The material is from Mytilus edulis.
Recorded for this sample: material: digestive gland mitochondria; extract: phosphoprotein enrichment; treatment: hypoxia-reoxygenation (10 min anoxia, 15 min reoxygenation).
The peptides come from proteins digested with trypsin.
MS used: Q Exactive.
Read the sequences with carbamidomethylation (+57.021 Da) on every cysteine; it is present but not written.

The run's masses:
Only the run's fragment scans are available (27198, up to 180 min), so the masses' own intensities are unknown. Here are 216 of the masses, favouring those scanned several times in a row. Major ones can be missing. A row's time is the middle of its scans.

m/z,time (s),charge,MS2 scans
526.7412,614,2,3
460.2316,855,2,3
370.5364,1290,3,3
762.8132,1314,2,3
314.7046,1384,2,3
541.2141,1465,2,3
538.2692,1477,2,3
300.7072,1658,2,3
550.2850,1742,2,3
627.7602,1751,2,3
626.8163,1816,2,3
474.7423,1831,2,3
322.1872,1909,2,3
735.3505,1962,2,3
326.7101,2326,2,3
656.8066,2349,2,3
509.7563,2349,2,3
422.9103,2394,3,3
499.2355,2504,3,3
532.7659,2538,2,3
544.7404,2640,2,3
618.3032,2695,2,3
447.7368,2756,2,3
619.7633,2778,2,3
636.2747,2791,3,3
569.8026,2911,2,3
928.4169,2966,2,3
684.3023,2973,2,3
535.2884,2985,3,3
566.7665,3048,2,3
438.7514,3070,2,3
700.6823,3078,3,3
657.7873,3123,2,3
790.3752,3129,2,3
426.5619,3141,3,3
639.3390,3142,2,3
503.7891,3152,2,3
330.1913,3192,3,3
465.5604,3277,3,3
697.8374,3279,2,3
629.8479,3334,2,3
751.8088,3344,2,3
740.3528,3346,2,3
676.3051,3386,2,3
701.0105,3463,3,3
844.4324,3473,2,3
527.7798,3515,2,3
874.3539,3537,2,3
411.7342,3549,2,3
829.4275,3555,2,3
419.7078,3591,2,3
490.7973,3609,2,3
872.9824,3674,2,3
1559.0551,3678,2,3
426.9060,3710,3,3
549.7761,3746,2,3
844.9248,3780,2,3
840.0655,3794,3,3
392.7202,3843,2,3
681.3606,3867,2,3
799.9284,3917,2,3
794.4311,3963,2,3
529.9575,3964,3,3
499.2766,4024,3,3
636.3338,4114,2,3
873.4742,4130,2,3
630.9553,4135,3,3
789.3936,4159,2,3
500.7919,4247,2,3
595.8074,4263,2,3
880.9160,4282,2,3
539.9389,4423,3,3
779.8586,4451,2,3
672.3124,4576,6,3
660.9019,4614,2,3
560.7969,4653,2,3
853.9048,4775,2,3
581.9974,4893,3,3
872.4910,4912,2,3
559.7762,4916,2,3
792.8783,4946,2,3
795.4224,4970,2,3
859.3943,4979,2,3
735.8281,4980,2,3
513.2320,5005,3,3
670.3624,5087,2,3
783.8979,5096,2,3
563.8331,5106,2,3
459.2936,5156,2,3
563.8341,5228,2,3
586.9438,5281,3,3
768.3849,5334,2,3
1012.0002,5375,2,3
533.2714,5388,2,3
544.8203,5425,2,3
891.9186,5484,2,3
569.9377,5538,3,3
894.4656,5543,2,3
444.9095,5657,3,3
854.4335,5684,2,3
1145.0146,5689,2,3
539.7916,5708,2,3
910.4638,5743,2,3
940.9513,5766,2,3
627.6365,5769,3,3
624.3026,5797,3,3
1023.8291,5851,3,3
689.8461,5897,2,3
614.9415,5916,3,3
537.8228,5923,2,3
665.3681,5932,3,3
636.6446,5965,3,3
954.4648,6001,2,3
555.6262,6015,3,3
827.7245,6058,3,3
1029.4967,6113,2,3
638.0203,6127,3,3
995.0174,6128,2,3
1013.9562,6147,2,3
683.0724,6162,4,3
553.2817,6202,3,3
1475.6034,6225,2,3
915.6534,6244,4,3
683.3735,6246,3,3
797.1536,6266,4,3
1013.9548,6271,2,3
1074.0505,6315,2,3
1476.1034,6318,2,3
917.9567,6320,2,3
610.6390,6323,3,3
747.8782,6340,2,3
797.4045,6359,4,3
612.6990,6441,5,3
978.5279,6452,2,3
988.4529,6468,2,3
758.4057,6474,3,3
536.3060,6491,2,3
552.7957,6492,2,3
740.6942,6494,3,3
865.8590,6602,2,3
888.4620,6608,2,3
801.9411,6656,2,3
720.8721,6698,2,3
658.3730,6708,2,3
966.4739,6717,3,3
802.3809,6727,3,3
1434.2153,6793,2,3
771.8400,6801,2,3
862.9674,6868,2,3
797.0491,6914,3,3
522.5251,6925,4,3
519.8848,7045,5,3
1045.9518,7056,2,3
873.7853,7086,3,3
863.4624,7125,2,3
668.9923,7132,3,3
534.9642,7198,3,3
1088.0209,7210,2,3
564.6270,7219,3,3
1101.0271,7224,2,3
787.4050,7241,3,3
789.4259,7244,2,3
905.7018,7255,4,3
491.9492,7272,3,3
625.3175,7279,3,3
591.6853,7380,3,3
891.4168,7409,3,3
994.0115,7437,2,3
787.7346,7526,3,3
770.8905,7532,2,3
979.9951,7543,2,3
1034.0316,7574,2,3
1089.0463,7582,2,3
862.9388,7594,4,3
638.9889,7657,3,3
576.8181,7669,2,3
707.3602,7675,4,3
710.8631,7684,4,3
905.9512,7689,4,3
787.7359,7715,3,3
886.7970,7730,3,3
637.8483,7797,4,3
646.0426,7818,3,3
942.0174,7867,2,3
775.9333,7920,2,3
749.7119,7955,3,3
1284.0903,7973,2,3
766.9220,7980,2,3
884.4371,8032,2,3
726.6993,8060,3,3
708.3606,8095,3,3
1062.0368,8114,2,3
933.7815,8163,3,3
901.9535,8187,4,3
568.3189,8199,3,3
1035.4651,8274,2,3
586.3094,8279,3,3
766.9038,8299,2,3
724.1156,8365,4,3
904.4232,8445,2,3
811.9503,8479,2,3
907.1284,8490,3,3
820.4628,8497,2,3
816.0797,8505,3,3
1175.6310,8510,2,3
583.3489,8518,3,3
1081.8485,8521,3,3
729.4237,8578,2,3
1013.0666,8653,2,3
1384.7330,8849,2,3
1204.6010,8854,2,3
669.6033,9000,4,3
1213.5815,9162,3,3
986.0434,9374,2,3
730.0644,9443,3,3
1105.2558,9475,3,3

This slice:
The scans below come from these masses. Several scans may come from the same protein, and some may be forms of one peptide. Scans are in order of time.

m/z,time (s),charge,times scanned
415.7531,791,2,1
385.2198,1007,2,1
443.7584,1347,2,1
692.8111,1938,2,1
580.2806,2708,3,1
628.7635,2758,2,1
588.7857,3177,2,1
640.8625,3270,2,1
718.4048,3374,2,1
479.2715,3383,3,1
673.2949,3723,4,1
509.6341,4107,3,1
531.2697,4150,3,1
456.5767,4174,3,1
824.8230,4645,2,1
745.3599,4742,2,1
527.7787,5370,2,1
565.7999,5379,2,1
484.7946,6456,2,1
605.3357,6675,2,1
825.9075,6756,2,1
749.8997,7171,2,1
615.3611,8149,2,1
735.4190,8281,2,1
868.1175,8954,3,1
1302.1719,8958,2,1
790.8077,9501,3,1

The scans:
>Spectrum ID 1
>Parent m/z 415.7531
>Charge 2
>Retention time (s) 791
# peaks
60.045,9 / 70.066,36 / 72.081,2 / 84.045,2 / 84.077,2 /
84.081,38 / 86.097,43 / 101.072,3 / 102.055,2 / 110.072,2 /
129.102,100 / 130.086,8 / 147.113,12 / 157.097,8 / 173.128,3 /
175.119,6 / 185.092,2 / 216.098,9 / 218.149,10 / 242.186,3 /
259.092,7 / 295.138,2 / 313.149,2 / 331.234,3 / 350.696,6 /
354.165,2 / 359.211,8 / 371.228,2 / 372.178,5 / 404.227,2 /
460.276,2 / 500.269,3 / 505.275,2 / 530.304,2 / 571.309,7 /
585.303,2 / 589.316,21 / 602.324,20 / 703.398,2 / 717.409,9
Call: LKEEIAK (strong, 90%)
Ion assignments: 84.045 imm E-H2O, 84.081 imm K-NH3, 86.097 imm L/I, 102.055 imm E, 129.102 y1-H2O, 130.086 y1-NH3, 147.113 y1, 218.149 y2, 242.186 b2, 331.234 y3, 350.696 y6-NH3 2+, 354.165 internal EEI-H2O, 359.211 y6 2+, 371.228 b3, 372.178 internal EEI, 460.276 y4, 500.269 b4, 571.309 y5-H2O, 589.316 y5, 717.409 y6

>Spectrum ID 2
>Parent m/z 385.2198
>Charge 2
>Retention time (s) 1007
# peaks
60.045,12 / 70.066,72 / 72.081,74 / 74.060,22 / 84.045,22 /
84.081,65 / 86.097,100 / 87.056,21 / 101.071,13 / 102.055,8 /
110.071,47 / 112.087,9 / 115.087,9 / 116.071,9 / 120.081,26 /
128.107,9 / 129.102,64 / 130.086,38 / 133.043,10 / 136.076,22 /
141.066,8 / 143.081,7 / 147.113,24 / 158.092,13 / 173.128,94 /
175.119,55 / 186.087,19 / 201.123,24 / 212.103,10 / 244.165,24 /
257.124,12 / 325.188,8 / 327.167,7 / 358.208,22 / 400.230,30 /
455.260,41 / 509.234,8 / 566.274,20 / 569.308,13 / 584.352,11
Call: ANALPQR (strong, 85%)
From: Exocyst complex component 5 (MEDL_68057, A0A8S3VND3)
Ion assignments: 70.066 imm P, 84.045 imm Q-NH3, 86.097 imm L/I, 87.056 imm N, 101.071 imm Q, 112.087 imm R-NH3, 158.092 a2, 175.119 y1, 186.087 b2, 257.124 b3, 400.230 y3, 584.352 y5

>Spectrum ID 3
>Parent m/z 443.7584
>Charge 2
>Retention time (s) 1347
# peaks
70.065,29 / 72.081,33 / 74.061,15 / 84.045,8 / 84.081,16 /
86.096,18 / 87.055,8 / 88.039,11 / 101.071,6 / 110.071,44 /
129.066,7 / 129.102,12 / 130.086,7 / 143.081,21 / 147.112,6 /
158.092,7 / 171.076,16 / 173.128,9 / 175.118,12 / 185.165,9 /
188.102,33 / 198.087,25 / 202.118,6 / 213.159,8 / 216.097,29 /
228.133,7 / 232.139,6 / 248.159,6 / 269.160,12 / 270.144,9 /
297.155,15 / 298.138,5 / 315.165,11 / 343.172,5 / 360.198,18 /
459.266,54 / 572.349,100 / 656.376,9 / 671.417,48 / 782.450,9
Call: NTVIVQGR (very strong, 99%)
From: RP-L18e (MEDL_7091, A0A8S3Q5A9)
Ion assignments: 72.081 imm V, 74.061 imm T, 84.045 imm Q-NH3, 86.096 imm L/I, 87.055 a1, 101.071 imm Q, 158.092 y1-NH3, 175.118 y1, 185.165 internal VI-CO, 188.102 a2, 198.087 b2-H2O, 213.159 internal VI, 216.097 b2, 228.133 internal VQ, 232.139 y2, 297.155 b3-H2O, 298.138 b3-NH3, 315.165 b3, 343.172 y3-NH3, 360.198 y3, 459.266 y4, 572.349 y5, 671.417 y6

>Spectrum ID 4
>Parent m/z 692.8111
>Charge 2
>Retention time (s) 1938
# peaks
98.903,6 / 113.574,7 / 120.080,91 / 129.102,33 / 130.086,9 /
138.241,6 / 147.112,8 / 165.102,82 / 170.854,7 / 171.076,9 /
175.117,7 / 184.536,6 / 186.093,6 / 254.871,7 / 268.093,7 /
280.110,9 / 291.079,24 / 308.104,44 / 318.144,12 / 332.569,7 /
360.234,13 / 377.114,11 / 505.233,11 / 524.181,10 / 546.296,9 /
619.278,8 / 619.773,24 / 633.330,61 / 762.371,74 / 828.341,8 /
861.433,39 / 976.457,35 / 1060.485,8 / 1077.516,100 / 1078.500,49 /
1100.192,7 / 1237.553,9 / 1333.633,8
Call: FCTDVESGEGRK (very strong, 99%)
From: GLG1 (MEDL_68489, A0A8S3VRG4)
Ion assignments: 120.080 imm F, 129.102 y1-H2O, 130.086 y1-NH3, 147.112 y1, 280.110 a2, 308.104 b2, 360.234 y3, 377.114 internal CTD, 524.181 b4, 546.296 y5, 619.278 y11 2+, 633.330 y6, 762.371 y7, 861.433 y8, 976.457 y9, 1060.485 y10-NH3, 1077.516 y10, 1237.553 y11

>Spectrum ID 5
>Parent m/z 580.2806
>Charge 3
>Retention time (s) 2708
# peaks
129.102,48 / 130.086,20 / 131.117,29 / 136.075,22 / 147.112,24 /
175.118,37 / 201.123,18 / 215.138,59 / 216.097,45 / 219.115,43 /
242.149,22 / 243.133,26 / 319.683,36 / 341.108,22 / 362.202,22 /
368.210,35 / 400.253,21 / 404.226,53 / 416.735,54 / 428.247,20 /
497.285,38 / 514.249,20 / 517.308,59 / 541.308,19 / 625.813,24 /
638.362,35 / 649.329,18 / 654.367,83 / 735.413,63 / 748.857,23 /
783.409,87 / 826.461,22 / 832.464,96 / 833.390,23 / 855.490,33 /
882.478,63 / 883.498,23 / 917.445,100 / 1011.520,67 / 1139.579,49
Call: IEDNQQEVEHLQTR (very strong, 99%)
From: ERC1 (MEDL_30147, A0A8S3S5V0)
Ion assignments: 175.118 y1, 215.138 a2, 243.133 b2, 404.226 y3, 517.308 y4, 625.813 y10-NH3 2+, 654.367 y5, 748.857 y12 2+, 783.409 y6, 882.478 y7, 1011.520 y8, 1139.579 y9

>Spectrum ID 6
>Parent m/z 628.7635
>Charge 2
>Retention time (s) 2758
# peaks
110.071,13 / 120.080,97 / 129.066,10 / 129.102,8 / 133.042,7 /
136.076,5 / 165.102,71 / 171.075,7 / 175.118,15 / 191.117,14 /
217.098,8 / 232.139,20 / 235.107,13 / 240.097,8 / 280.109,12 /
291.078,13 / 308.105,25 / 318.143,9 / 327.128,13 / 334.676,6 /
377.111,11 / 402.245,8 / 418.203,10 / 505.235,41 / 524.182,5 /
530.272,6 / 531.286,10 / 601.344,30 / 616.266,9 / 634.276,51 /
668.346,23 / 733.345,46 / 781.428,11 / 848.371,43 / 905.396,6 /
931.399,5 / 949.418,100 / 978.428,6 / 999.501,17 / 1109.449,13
Against scan 4, this peptide measures about 128.10 Da lighter. Recurring here: scan 4's b2 and b4. Moved by the same mass: that scan's y3 to 232.139 (y2 here), y5 to 418.203 (y4 here), y6 to 505.235 (y5 here), y7 to 634.276 (y6 here), y8 to 733.345 (y7 here).
Call: FCTDVESGEGR (very strong, 99%)
From: GLG1 (MEDL_68489, A0A8S3VRG4)
Ion assignments: 120.080 imm F, 133.042 imm C(cam), 175.118 y1, 232.139 y2, 280.109 a2, 308.105 b2, 377.111 internal CTD, 418.203 y4, 505.235 y5, 524.182 b4, 616.266 y6-H2O, 634.276 y6, 733.345 y7, 848.371 y8, 931.399 y9-H2O, 949.418 y9, 1109.449 y10

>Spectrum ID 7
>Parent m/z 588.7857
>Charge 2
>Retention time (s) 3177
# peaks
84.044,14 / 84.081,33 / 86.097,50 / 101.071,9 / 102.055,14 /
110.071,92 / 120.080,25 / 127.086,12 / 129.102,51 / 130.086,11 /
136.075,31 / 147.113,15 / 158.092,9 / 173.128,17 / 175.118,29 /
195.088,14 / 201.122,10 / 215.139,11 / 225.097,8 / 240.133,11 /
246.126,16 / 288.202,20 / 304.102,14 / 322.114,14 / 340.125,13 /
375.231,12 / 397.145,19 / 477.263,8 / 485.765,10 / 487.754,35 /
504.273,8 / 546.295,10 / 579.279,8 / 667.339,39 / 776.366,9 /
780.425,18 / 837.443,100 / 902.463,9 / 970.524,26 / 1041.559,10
Call: DSHGIYESLR (very strong, 99%)
From: Uncharacterized protein (MEDL_50514, A0A8S3U353)
Ion assignments: 84.044 imm E-H2O, 86.097 imm L/I, 102.055 imm E, 110.071 imm H, 136.075 imm Y, 158.092 y1-NH3, 173.128 internal SL-CO, 175.118 y1, 195.088 internal HG, 201.122 internal SL, 225.097 internal SH, 288.202 y2, 322.114 b3-H2O, 340.125 b3, 375.231 y3, 397.145 b4, 487.754 y8 2+, 504.273 y4, 667.339 y5, 780.425 y6, 837.443 y7

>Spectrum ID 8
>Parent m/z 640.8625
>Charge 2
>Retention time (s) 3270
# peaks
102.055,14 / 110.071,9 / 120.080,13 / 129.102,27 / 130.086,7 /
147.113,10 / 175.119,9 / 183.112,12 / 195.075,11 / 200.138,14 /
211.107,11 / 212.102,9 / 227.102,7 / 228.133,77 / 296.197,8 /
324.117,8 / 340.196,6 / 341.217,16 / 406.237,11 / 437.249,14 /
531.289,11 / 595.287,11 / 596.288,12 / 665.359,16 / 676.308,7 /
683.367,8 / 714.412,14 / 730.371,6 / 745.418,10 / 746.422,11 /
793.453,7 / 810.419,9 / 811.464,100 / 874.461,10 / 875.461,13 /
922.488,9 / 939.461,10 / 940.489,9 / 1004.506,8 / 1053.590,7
Call: LNLEPPNKIDK (very strong, 99%)
From: NDUFA10 (MEDL_625, A0A8S3PP27)
Ion assignments: 102.055 imm E, 129.102 y1-H2O, 130.086 y1-NH3, 147.113 y1, 200.138 a2, 211.107 b2-NH3, 212.102 internal PN, 227.102 internal EP, 228.133 b2, 340.196 internal PNK, 341.217 b3, 406.237 y7 2+, 437.249 internal PPNK, 665.359 internal PPNKID, 714.412 y6, 793.453 y7-H2O, 811.464 y7, 922.488 y8-H2O, 1053.590 y9

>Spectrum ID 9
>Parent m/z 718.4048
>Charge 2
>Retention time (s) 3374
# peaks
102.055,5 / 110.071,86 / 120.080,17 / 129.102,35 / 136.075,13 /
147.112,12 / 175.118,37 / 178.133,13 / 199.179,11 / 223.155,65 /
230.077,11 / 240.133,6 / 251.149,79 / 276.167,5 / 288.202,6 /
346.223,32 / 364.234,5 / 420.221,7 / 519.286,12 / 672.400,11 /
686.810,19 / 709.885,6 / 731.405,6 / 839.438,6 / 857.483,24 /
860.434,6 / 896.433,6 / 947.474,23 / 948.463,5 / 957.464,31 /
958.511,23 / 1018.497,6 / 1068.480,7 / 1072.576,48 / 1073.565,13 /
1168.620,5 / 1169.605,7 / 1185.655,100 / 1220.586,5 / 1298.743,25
Call: HLLNTGQGVVIER (very strong, 99%)
From: NDUFA10 (MEDL_625, A0A8S3PP27)
Ion assignments: 102.055 imm E, 110.071 imm H, 175.118 y1, 223.155 a2, 251.149 b2, 346.223 b3-H2O, 364.234 b3, 672.400 y6, 709.885 p-NH3 2+, 857.483 y8, 1072.576 y10, 1168.620 y11-NH3, 1185.655 y11, 1298.743 y12

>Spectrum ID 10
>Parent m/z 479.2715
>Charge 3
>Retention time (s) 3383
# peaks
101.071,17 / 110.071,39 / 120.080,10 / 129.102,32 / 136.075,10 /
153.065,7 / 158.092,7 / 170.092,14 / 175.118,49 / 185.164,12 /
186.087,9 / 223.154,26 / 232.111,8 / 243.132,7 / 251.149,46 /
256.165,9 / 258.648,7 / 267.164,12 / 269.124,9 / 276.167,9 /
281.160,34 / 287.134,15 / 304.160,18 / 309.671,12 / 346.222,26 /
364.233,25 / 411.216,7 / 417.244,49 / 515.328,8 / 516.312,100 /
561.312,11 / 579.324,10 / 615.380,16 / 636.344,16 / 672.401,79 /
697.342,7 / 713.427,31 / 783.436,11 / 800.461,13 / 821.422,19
The same neutral mass as scan 9, at another charge and at about the same time. The peaks in common include that scan's b2, b3, y1 and y6.
Call: HLLNTGQGVVIER (very strong, 99%)
From: NDUFA10 (MEDL_625, A0A8S3PP27)
Ion assignments: 101.071 imm Q, 110.071 imm H, 158.092 y1-NH3, 175.118 y1, 186.087 internal GQ, 223.154 a2, 243.132 internal IE, 251.149 b2, 256.165 internal GVV, 281.160 b5-H2O 2+, 287.134 y2-NH3, 304.160 y2, 309.671 b6-H2O 2+, 346.222 b3-H2O, 364.233 b3, 411.216 b8 2+, 417.244 y3, 516.312 y4, 561.312 b5-H2O, 579.324 b5, 615.380 y5, 636.344 b6, 672.401 y6, 783.436 y7-NH3, 800.461 y7, 821.422 b8

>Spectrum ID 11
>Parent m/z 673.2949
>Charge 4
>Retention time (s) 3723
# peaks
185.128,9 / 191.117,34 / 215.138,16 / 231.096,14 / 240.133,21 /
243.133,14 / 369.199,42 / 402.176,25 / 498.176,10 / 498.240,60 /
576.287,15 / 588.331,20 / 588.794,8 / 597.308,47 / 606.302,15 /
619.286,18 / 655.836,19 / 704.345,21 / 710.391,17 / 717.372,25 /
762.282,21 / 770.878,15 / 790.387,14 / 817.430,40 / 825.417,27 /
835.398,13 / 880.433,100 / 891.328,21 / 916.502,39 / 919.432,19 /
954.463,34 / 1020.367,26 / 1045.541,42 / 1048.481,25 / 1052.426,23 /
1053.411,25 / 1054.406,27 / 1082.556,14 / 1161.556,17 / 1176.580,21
Call: TYHMNDEEETEVEKEDIVEGHR picked at isotope +1 (very strong, 99%)
From: XRCC5 (MEDL_66376, A0A8S3VB28)
Ion assignments: 369.199 y3, 402.176 b3, 498.176 internal HMND, 498.240 y4, 597.308 y5, 606.302 y10 2+, 655.836 y11 2+, 710.391 y6, 762.282 b6, 770.878 y13 2+, 825.417 y7, 835.398 y14 2+, 891.328 b7, 954.463 y8, 1020.367 b8, 1082.556 y9

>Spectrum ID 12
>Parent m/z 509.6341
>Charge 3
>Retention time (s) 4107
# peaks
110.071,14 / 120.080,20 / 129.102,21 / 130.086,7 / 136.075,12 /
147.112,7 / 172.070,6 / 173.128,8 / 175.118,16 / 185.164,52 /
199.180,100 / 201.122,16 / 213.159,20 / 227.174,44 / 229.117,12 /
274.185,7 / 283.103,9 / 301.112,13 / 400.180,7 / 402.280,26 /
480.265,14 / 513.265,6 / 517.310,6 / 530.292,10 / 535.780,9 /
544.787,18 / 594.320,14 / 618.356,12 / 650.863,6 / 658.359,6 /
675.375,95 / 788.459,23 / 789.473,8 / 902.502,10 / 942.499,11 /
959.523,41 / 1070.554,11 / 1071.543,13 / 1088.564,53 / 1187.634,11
Call: IIIVEGNIGTDKVR (very strong, 99%)
From: NDUFA10 (MEDL_625, A0A8S3PP27)
Ion assignments: 172.070 internal GN, 175.118 y1, 185.164 internal IV-CO, 199.180 a2, 201.122 internal VE-CO, 213.159 internal IV, 227.174 b2, 229.117 internal VE, 274.185 y2, 283.103 internal EGN-H2O, 301.112 internal EGN, 400.180 internal VEGN, 402.280 y3, 480.265 y9 2+, 517.310 y4, 535.780 y10-H2O 2+, 544.787 y10 2+, 594.320 y11 2+, 618.356 y5, 650.863 y12 2+, 675.375 y6, 788.459 y7, 902.502 y8, 942.499 y9-NH3, 959.523 y9, 1070.554 y10-H2O, 1071.543 y10-NH3, 1088.564 y10, 1187.634 y11

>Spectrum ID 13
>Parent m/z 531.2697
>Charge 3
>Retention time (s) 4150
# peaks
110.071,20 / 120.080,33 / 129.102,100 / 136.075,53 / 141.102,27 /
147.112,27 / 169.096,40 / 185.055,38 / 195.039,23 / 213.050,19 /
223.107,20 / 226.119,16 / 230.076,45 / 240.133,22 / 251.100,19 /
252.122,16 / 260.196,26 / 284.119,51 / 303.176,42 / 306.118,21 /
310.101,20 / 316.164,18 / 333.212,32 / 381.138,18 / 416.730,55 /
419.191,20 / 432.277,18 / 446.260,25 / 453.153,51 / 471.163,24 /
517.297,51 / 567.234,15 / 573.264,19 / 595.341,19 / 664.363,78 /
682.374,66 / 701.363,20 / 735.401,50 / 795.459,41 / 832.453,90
Call: EGHM[+15.9949]PQVLSYVSVK picked at isotope +2 (strong, 90%) or EGHM[+15.9949]PQ[+0.9840]VLSYVSVK picked at isotope +1 (very weak, 10%)
The 1 Da shift has two readings: isotope or deamidation.
From: SLC7A8 (MEDL_2940, A0A8S3PUT1)
Ion assignments for the leading candidate: 110.071 imm H, 129.102 y1-H2O, 136.075 imm Y, 147.112 y1, 306.118 b3-H2O, 333.212 y3, 432.277 y4, 453.153 b4-H2O, 471.163 b4, 595.341 y5, 664.363 y6-H2O, 682.374 y6, 795.459 y7

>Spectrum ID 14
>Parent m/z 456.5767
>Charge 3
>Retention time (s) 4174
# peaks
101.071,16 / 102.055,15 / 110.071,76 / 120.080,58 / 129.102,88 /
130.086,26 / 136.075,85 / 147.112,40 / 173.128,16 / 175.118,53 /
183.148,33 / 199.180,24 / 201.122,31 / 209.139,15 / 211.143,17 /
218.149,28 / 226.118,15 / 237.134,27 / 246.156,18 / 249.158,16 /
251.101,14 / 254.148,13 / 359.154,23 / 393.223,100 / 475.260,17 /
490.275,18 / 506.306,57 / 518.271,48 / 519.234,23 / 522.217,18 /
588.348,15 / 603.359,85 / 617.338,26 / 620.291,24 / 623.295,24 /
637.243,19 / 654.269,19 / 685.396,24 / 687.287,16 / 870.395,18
Call: EGIVHVLTGEDAK (strong, 90%)
From: SH2B adapter protein 1,SH2B adapter protein 3 (MEDL_36598, A0A8S3SY93)
Ion assignments: 102.055 a1, 110.071 imm H, 129.102 y1-H2O, 130.086 y1-NH3, 147.112 y1, 201.122 y2-NH3, 218.149 y2, 518.271 b10 2+, 519.234 y5, 617.338 b6-H2O, 620.291 y6

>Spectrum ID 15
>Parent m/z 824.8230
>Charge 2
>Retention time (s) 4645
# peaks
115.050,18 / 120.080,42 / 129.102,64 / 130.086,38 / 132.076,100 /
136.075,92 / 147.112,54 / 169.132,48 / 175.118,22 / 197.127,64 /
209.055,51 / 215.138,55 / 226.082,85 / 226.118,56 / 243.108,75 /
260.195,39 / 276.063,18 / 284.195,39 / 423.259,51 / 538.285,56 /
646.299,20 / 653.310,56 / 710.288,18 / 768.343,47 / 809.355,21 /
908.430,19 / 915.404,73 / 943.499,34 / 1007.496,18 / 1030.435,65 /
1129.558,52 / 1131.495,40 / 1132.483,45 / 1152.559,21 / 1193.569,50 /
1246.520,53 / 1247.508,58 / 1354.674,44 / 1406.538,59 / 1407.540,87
Call: NQCDTDFDDDYIK (very strong, 99%)
From: Uncharacterized protein (MEDL_13705, A0A8S3QQS4)
Ion assignments: 120.080 imm F, 129.102 y1-H2O, 130.086 y1-NH3, 136.075 imm Y, 147.112 y1, 226.082 b2-NH3, 243.108 b2, 260.195 y2, 276.063 internal CD, 423.259 y3, 538.285 y4, 653.310 y5, 768.343 y6, 915.404 y7, 1030.435 y8, 1131.495 y9, 1246.520 y10, 1406.538 y11, 1407.540 y11 13C

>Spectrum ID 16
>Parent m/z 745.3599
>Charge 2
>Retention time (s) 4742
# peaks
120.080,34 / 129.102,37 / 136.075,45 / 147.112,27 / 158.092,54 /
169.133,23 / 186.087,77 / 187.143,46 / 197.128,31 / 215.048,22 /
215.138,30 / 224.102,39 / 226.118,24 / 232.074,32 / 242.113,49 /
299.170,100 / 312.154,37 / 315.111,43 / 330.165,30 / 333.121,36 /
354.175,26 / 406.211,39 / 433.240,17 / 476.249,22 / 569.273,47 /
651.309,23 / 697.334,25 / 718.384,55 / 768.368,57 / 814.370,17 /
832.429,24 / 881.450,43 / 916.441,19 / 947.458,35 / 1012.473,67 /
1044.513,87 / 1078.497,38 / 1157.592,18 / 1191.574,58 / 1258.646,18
Call: ITDFPTYSMTNAK picked at isotope +1 (very strong, 99%)
From: ABCA5 (MEDL_57467, A0A8S3UP62)
Ion assignments: 120.080 imm F, 129.102 y1-H2O, 136.075 imm Y, 147.112 y1, 187.143 a2, 197.128 b2-H2O, 215.138 b2, 312.154 b3-H2O, 330.165 b3, 433.240 y4, 651.309 y6, 814.370 y7, 1012.473 y9

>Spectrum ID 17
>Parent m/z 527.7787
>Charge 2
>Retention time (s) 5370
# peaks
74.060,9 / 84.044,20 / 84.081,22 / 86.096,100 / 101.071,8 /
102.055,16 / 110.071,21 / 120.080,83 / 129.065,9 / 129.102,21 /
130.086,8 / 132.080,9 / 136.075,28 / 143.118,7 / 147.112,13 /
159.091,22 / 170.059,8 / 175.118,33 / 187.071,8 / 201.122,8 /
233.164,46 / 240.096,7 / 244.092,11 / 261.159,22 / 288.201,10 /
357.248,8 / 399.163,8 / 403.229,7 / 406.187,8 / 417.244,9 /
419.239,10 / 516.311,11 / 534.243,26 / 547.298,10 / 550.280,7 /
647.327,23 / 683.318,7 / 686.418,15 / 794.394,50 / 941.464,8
Call: LFFIQACR (very strong, 98%)
From: CASP2 (MEDL_4902, A0A8S3PZP5)
Ion assignments: 84.044 imm Q-NH3, 86.096 imm L/I, 101.071 imm Q, 120.080 imm F, 175.118 y1, 233.164 a2, 261.159 b2, 406.187 y3, 534.243 y4, 647.327 y5, 794.394 y6, 941.464 y7

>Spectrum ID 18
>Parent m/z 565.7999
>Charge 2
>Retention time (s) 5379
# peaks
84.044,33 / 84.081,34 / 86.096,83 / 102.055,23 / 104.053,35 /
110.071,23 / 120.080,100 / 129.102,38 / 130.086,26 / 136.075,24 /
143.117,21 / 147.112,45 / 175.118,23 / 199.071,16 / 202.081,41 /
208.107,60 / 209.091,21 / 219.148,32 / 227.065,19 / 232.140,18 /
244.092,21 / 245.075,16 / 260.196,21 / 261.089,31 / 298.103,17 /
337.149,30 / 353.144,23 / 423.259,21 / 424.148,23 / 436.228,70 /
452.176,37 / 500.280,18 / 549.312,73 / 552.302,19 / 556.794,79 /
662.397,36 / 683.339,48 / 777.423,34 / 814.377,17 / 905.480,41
Call: QPQDILGFGR (very strong, 99%)
From: NDUFA10 (MEDL_625, A0A8S3PP27)
Ion assignments: 84.044 imm Q-NH3, 86.096 imm L/I, 120.080 imm F, 175.118 y1, 208.107 b2-H2O, 209.091 b2-NH3, 232.140 y2, 244.092 internal QD, 337.149 b3-NH3, 436.228 y4, 452.176 b4-NH3, 549.312 y5, 556.794 p-H2O 2+, 662.397 y6, 777.423 y7, 905.480 y8
Another precursor seems to contribute: EDAMMEYLK, charge 2, m/z 565.25; its peaks: 147.112 y1, 245.075 b2, 260.196 y2, 423.259 y3, 552.302 y4, 683.339 y5, 814.377 y6

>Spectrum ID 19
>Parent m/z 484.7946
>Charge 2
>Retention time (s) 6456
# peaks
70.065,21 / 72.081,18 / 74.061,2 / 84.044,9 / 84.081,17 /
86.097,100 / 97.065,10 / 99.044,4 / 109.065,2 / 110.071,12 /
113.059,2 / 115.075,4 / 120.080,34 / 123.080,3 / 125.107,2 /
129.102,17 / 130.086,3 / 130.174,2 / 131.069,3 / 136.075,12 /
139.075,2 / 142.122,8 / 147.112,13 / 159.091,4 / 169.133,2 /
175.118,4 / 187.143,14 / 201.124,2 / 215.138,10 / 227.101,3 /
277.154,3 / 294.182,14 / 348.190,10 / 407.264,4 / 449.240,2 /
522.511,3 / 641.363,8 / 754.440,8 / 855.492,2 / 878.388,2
Call: LTIYALFK (very strong, 99%)
From: ECI2 (MEDL_45524, A0A8S3TGI2)
Ion assignments: 74.061 imm T, 84.081 imm K-NH3, 86.097 imm L/I, 120.080 imm F, 129.102 y1-H2O, 130.086 y1-NH3, 136.075 imm Y, 147.112 y1, 187.143 a2, 215.138 b2, 277.154 y2-NH3, 294.182 y2, 348.190 internal IYA, 407.264 y3, 449.240 internal TIYA, 641.363 y5, 754.440 y6, 855.492 y7

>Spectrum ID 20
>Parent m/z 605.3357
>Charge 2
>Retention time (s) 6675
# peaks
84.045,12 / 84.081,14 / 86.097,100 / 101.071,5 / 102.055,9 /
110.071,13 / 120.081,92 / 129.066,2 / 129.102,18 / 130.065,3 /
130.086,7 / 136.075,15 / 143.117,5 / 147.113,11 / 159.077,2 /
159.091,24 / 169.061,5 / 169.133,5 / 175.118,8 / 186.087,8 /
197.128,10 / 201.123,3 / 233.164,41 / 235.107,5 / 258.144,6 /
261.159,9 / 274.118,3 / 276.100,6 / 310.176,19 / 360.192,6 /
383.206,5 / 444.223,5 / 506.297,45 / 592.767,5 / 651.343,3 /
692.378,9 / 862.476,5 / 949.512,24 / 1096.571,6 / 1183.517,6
Call: IFSGLWPVYK (very strong, 99%)
From: ABCD2 (MEDL_32465, A0A8S3SJM0)
Ion assignments: 84.081 imm K-NH3, 86.097 imm L/I, 120.081 imm F, 129.102 y1-H2O, 130.086 y1-NH3, 136.075 imm Y, 147.113 y1, 159.091 imm W, 169.133 internal PV-CO, 197.128 internal PV, 233.164 a2, 235.107 internal FS, 258.144 internal SGL, 261.159 b2, 310.176 y2, 360.192 internal PVY, 383.206 internal WPV, 444.223 internal SGLW, 506.297 y4, 692.378 y5, 862.476 y7, 949.512 y8, 1096.571 y9

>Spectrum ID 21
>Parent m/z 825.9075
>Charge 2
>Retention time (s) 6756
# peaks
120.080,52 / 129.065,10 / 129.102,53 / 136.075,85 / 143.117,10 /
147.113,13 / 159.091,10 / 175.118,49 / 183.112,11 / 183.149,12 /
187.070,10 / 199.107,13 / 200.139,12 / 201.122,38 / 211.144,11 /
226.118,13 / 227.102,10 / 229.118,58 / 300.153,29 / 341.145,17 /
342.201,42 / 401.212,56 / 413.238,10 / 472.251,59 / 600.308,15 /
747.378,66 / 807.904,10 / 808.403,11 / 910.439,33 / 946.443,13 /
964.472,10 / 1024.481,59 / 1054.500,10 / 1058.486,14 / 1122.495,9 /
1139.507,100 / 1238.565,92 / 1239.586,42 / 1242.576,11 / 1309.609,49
Call: LDLAVDNYFQAPER (very strong, 99%)
From: Defective in cullin neddylation protein (MEDL_39098, A0A8S3T524)
Ion assignments: 120.080 imm F, 136.075 imm Y, 175.118 y1, 199.107 internal PE-CO, 201.122 a2, 227.102 internal PE, 229.118 b2, 300.153 internal DLA, 342.201 b3, 401.212 y3, 413.238 b4, 472.251 y4, 600.308 y5, 747.378 y6, 910.439 y7, 1024.481 y8, 1139.507 y9, 1238.565 y10, 1309.609 y11

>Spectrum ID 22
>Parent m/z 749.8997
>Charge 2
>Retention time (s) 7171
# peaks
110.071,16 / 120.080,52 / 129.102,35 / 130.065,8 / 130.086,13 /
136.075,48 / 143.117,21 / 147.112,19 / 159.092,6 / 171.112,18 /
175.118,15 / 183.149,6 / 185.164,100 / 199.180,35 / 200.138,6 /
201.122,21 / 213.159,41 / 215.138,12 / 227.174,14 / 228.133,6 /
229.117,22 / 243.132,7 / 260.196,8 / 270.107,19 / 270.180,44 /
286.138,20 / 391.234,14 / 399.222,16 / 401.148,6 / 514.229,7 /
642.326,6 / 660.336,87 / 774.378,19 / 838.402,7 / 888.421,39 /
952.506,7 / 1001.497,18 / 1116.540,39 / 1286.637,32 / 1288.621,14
Call: VLGLDINNPGDMLK (very strong, 99%)
From: ABCA5 (MEDL_57467, A0A8S3UP62)
Ion assignments: 129.102 y1-H2O, 130.086 y1-NH3, 143.117 internal LG-CO, 147.112 y1, 171.112 internal LG, 185.164 a2, 200.138 internal IN-CO, 201.122 internal LD-CO, 213.159 b2, 228.133 internal IN, 229.117 internal LD, 260.196 y2, 270.107 internal PGD, 270.180 b3, 286.138 internal GLD, 391.234 y3, 399.222 internal LGLD, 401.148 internal PGDM, 514.229 internal PGDML, 642.326 y6-H2O, 660.336 y6, 774.378 y7, 888.421 y8, 1001.497 y9, 1116.540 y10, 1286.637 y12

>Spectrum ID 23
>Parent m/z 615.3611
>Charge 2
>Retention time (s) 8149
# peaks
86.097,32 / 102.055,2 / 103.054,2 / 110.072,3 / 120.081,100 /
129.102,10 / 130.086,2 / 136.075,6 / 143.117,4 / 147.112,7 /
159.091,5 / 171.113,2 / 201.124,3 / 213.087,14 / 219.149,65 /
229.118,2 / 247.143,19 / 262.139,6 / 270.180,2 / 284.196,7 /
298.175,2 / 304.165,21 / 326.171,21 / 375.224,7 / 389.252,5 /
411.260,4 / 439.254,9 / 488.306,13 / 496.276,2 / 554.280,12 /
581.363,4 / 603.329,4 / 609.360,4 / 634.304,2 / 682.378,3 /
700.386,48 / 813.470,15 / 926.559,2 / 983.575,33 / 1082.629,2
Call: FVGLLPDLLDK (very strong, 99%)
From: Uncharacterized protein (MEDL_13705, A0A8S3QQS4)
Ion assignments: 86.097 imm L/I, 120.081 imm F, 129.102 y1-H2O, 130.086 y1-NH3, 143.117 internal GL-CO, 147.112 y1, 171.113 internal GL, 201.124 internal DL-CO, 213.087 internal PD, 219.149 a2, 229.118 internal DL, 247.143 b2, 262.139 y2, 270.180 internal VGL, 284.196 internal GLL, 304.165 b3, 326.171 internal LPD, 375.224 y3, 439.254 internal LLPD, 488.306 y4, 554.280 internal PDLLD, 603.329 y5, 682.378 y6-H2O, 700.386 y6, 813.470 y7, 926.559 y8, 983.575 y9

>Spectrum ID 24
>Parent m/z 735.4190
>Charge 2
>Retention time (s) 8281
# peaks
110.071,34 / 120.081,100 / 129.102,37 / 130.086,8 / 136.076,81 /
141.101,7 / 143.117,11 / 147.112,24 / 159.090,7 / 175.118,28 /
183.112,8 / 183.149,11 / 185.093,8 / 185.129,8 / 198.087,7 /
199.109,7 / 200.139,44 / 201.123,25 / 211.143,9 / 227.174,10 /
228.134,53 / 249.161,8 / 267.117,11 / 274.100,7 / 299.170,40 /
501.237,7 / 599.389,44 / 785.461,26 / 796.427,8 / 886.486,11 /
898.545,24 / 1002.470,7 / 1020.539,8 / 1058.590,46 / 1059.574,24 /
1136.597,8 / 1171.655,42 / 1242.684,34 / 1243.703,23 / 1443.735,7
Call: NLALCLWPTILR (very strong, 99%)
From: ARHGAP5 (MEDL_21858, A0A8S3RLN7)
Ion assignments: 159.090 imm W, 175.118 y1, 185.129 internal LA, 199.109 internal PT, 200.139 a2, 227.174 internal IL, 228.134 b2, 299.170 b3, 599.389 y5, 785.461 y6, 898.545 y7, 1058.590 y8, 1171.655 y9, 1242.684 y10

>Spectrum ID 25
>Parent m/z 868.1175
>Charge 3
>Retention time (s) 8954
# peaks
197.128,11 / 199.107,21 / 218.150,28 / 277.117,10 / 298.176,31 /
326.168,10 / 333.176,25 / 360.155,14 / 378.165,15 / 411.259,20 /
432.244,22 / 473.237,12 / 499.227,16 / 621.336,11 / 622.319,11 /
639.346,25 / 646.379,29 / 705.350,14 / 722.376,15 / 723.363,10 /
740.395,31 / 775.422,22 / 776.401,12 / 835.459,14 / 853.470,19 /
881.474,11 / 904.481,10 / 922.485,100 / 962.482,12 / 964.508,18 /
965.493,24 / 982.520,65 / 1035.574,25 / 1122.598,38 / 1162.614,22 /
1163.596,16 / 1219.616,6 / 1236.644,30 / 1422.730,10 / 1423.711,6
Call: TPVINNTIEPTWNSIFETIVDAK (very strong, 99%)
From: Uncharacterized protein (MEDL_63220, A0A8S3V9R3)
Ion assignments: 197.128 internal PV, 199.107 b2, 218.150 y2, 277.117 internal FE, 298.176 b3, 333.176 y3, 360.155 internal FET-H2O, 378.165 internal FET, 411.259 b4, 432.244 y4, 499.227 internal PTWN, 621.336 b6-H2O, 622.319 b6-NH3, 639.346 b6, 646.379 y6, 722.376 b7-H2O, 723.363 b7-NH3, 740.395 b7, 775.422 y7, 835.459 b8-H2O, 853.470 b8, 904.481 y8-H2O, 922.485 y8, 964.508 b9-H2O, 965.493 b9-NH3, 982.520 b9, 1035.574 y9, 1122.598 y10, 1162.614 b11-H2O, 1163.596 b11-NH3, 1219.616 y11-NH3, 1236.644 y11, 1422.730 y12

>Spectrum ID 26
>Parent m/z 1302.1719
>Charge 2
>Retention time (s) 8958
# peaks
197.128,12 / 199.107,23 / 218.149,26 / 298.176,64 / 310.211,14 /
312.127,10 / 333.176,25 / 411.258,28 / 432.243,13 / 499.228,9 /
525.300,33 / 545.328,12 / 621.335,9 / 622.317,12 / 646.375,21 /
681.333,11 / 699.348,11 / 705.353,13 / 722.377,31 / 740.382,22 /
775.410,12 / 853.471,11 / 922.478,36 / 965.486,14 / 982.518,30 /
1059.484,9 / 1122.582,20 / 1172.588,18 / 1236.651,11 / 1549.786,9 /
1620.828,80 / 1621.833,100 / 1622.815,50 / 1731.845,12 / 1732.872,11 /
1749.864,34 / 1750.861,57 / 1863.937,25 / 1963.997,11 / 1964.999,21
Call: TPVINNTIEPTWNSIFETIVDAK picked at isotope +1 (very strong, 99%)
From: Uncharacterized protein (MEDL_63220, A0A8S3V9R3)
Ion assignments: 197.128 internal PV, 199.107 b2, 218.149 y2, 298.176 b3, 310.211 internal PVI, 333.176 y3, 411.258 b4, 432.243 y4, 499.228 internal PTWN, 525.300 b5, 545.328 y5, 621.335 b6-H2O, 622.317 b6-NH3, 646.375 y6, 699.348 internal PTWNSI, 722.377 b7-H2O, 740.382 b7, 775.410 y7, 853.471 b8, 922.478 y8, 965.486 b9-NH3, 982.518 b9, 1236.651 y11, 1620.828 y14, 1621.833 y14 13C, 1731.845 y15-H2O, 1749.864 y15, 1750.861 y15 13C, 1963.997 y17, 1964.999 y17 13C

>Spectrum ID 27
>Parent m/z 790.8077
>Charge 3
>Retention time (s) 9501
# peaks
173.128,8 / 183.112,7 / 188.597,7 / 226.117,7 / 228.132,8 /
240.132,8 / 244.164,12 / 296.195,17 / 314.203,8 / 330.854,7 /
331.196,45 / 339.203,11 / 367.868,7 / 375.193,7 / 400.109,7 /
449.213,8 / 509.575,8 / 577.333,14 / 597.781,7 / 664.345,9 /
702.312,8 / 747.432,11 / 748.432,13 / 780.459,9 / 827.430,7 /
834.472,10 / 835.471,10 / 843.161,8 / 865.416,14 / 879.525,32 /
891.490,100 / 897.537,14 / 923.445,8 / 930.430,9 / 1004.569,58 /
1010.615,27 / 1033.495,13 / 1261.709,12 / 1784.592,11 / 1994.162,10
Call: ISLLNGVTVIVGSIIGSGIFVSPK (strong, 90%)
From: SLC7A8 (MEDL_2940, A0A8S3PUT1)
Ion assignments: 173.128 a2, 183.112 b2-H2O, 228.132 internal LN, 244.164 y2, 296.195 b3-H2O, 314.203 b3, 331.196 y3, 577.333 y5, 747.432 y7, 780.459 b8-H2O, 834.472 y8, 835.471 y8 13C, 879.525 b9-H2O, 891.490 y9, 897.537 b9, 1004.569 y10, 1010.615 b10, 1261.709 y13

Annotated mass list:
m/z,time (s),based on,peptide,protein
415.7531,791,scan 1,LKEEIAK,-
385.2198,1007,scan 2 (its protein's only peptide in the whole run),ANALPQR,Exocyst complex component 5 (A0A8S3VND3) (rests on one peptide)
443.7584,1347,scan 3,NTVIVQGR,RP-L18e (A0A8S3Q5A9)
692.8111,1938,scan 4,FCTDVESGEGRK,GLG1 (A0A8S3VRG4)
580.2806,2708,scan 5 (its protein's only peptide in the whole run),IEDNQQEVEHLQTR,ERC1 (A0A8S3S5V0) (rests on one peptide)
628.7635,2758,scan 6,FCTDVESGEGR,GLG1 (A0A8S3VRG4)
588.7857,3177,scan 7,DSHGIYESLR,Uncharacterized protein (A0A8S3U353)
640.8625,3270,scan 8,LNLEPPNKIDK,NDUFA10 (A0A8S3PP27)
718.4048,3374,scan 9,HLLNTGQGVVIER,NDUFA10 (A0A8S3PP27)
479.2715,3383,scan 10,HLLNTGQGVVIER,NDUFA10 (A0A8S3PP27)
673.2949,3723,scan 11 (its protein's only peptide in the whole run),TYHMNDEEETEVEKEDIVEGHR picked at isotope +1,XRCC5 (A0A8S3VB28) (rests on one peptide)
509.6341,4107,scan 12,IIIVEGNIGTDKVR,NDUFA10 (A0A8S3PP27)
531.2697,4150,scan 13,EGHM[+15.9949]PQVLSYVSVK picked at isotope +2,SLC7A8 (A0A8S3PUT1)
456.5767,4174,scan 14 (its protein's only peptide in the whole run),EGIVHVLTGEDAK,"SH2B adapter protein 1,SH2B adapter protein 3 (A0A8S3SY93) (rests on one peptide)"
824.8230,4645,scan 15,NQCDTDFDDDYIK,Uncharacterized protein (A0A8S3QQS4)
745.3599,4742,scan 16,ITDFPTYSMTNAK picked at isotope +1,ABCA5 (A0A8S3UP62)
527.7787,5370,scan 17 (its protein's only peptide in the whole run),LFFIQACR,CASP2 (A0A8S3PZP5) (rests on one peptide)
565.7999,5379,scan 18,QPQDILGFGR,NDUFA10 (A0A8S3PP27)
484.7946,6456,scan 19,LTIYALFK,ECI2 (A0A8S3TGI2)
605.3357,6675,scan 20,IFSGLWPVYK,ABCD2 (A0A8S3SJM0)
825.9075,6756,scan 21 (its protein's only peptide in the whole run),LDLAVDNYFQAPER,Defective in cullin neddylation protein (A0A8S3T524) (rests on one peptide)
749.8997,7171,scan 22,VLGLDINNPGDMLK,ABCA5 (A0A8S3UP62)
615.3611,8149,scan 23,FVGLLPDLLDK,Uncharacterized protein (A0A8S3QQS4)
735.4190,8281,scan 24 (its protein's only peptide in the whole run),NLALCLWPTILR,ARHGAP5 (A0A8S3RLN7) (rests on one peptide)
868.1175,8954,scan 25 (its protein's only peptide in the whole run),TPVINNTIEPTWNSIFETIVDAK,Uncharacterized protein (A0A8S3V9R3) (rests on one peptide)
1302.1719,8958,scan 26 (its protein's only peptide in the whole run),TPVINNTIEPTWNSIFETIVDAK picked at isotope +1,Uncharacterized protein (A0A8S3V9R3) (rests on one peptide)
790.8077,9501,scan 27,ISLLNGVTVIVGSIIGSGIFVSPK,SLC7A8 (A0A8S3PUT1)

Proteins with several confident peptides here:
- Scans 4 and 6: 2 peptides of GLG1 (MEDL_68489, A0A8S3VRG4). These scans cover residues 155-166 of its 256 residues.
- Scans 8, 9, 10, 12 and 18: 4 peptides of NDUFA10 (MEDL_625, A0A8S3PP27). These scans cover residues 82-95, 149-158, 177-189 and 306-316 of its 336 residues.
- Scans 13 and 27: 2 peptides of SLC7A8 (MEDL_2940, A0A8S3PUT1). These scans cover residues 38-61 and 342-355 of its 506 residues.
- Scans 15 and 23: 2 peptides of Uncharacterized protein (MEDL_13705, A0A8S3QQS4). These scans cover residues 49-59 and 397-409 of its 485 residues.
- Scans 16 and 22: 2 peptides of ABCA5 (MEDL_57467, A0A8S3UP62). These scans cover residues 68-80 and 542-555 of its 1639 residues.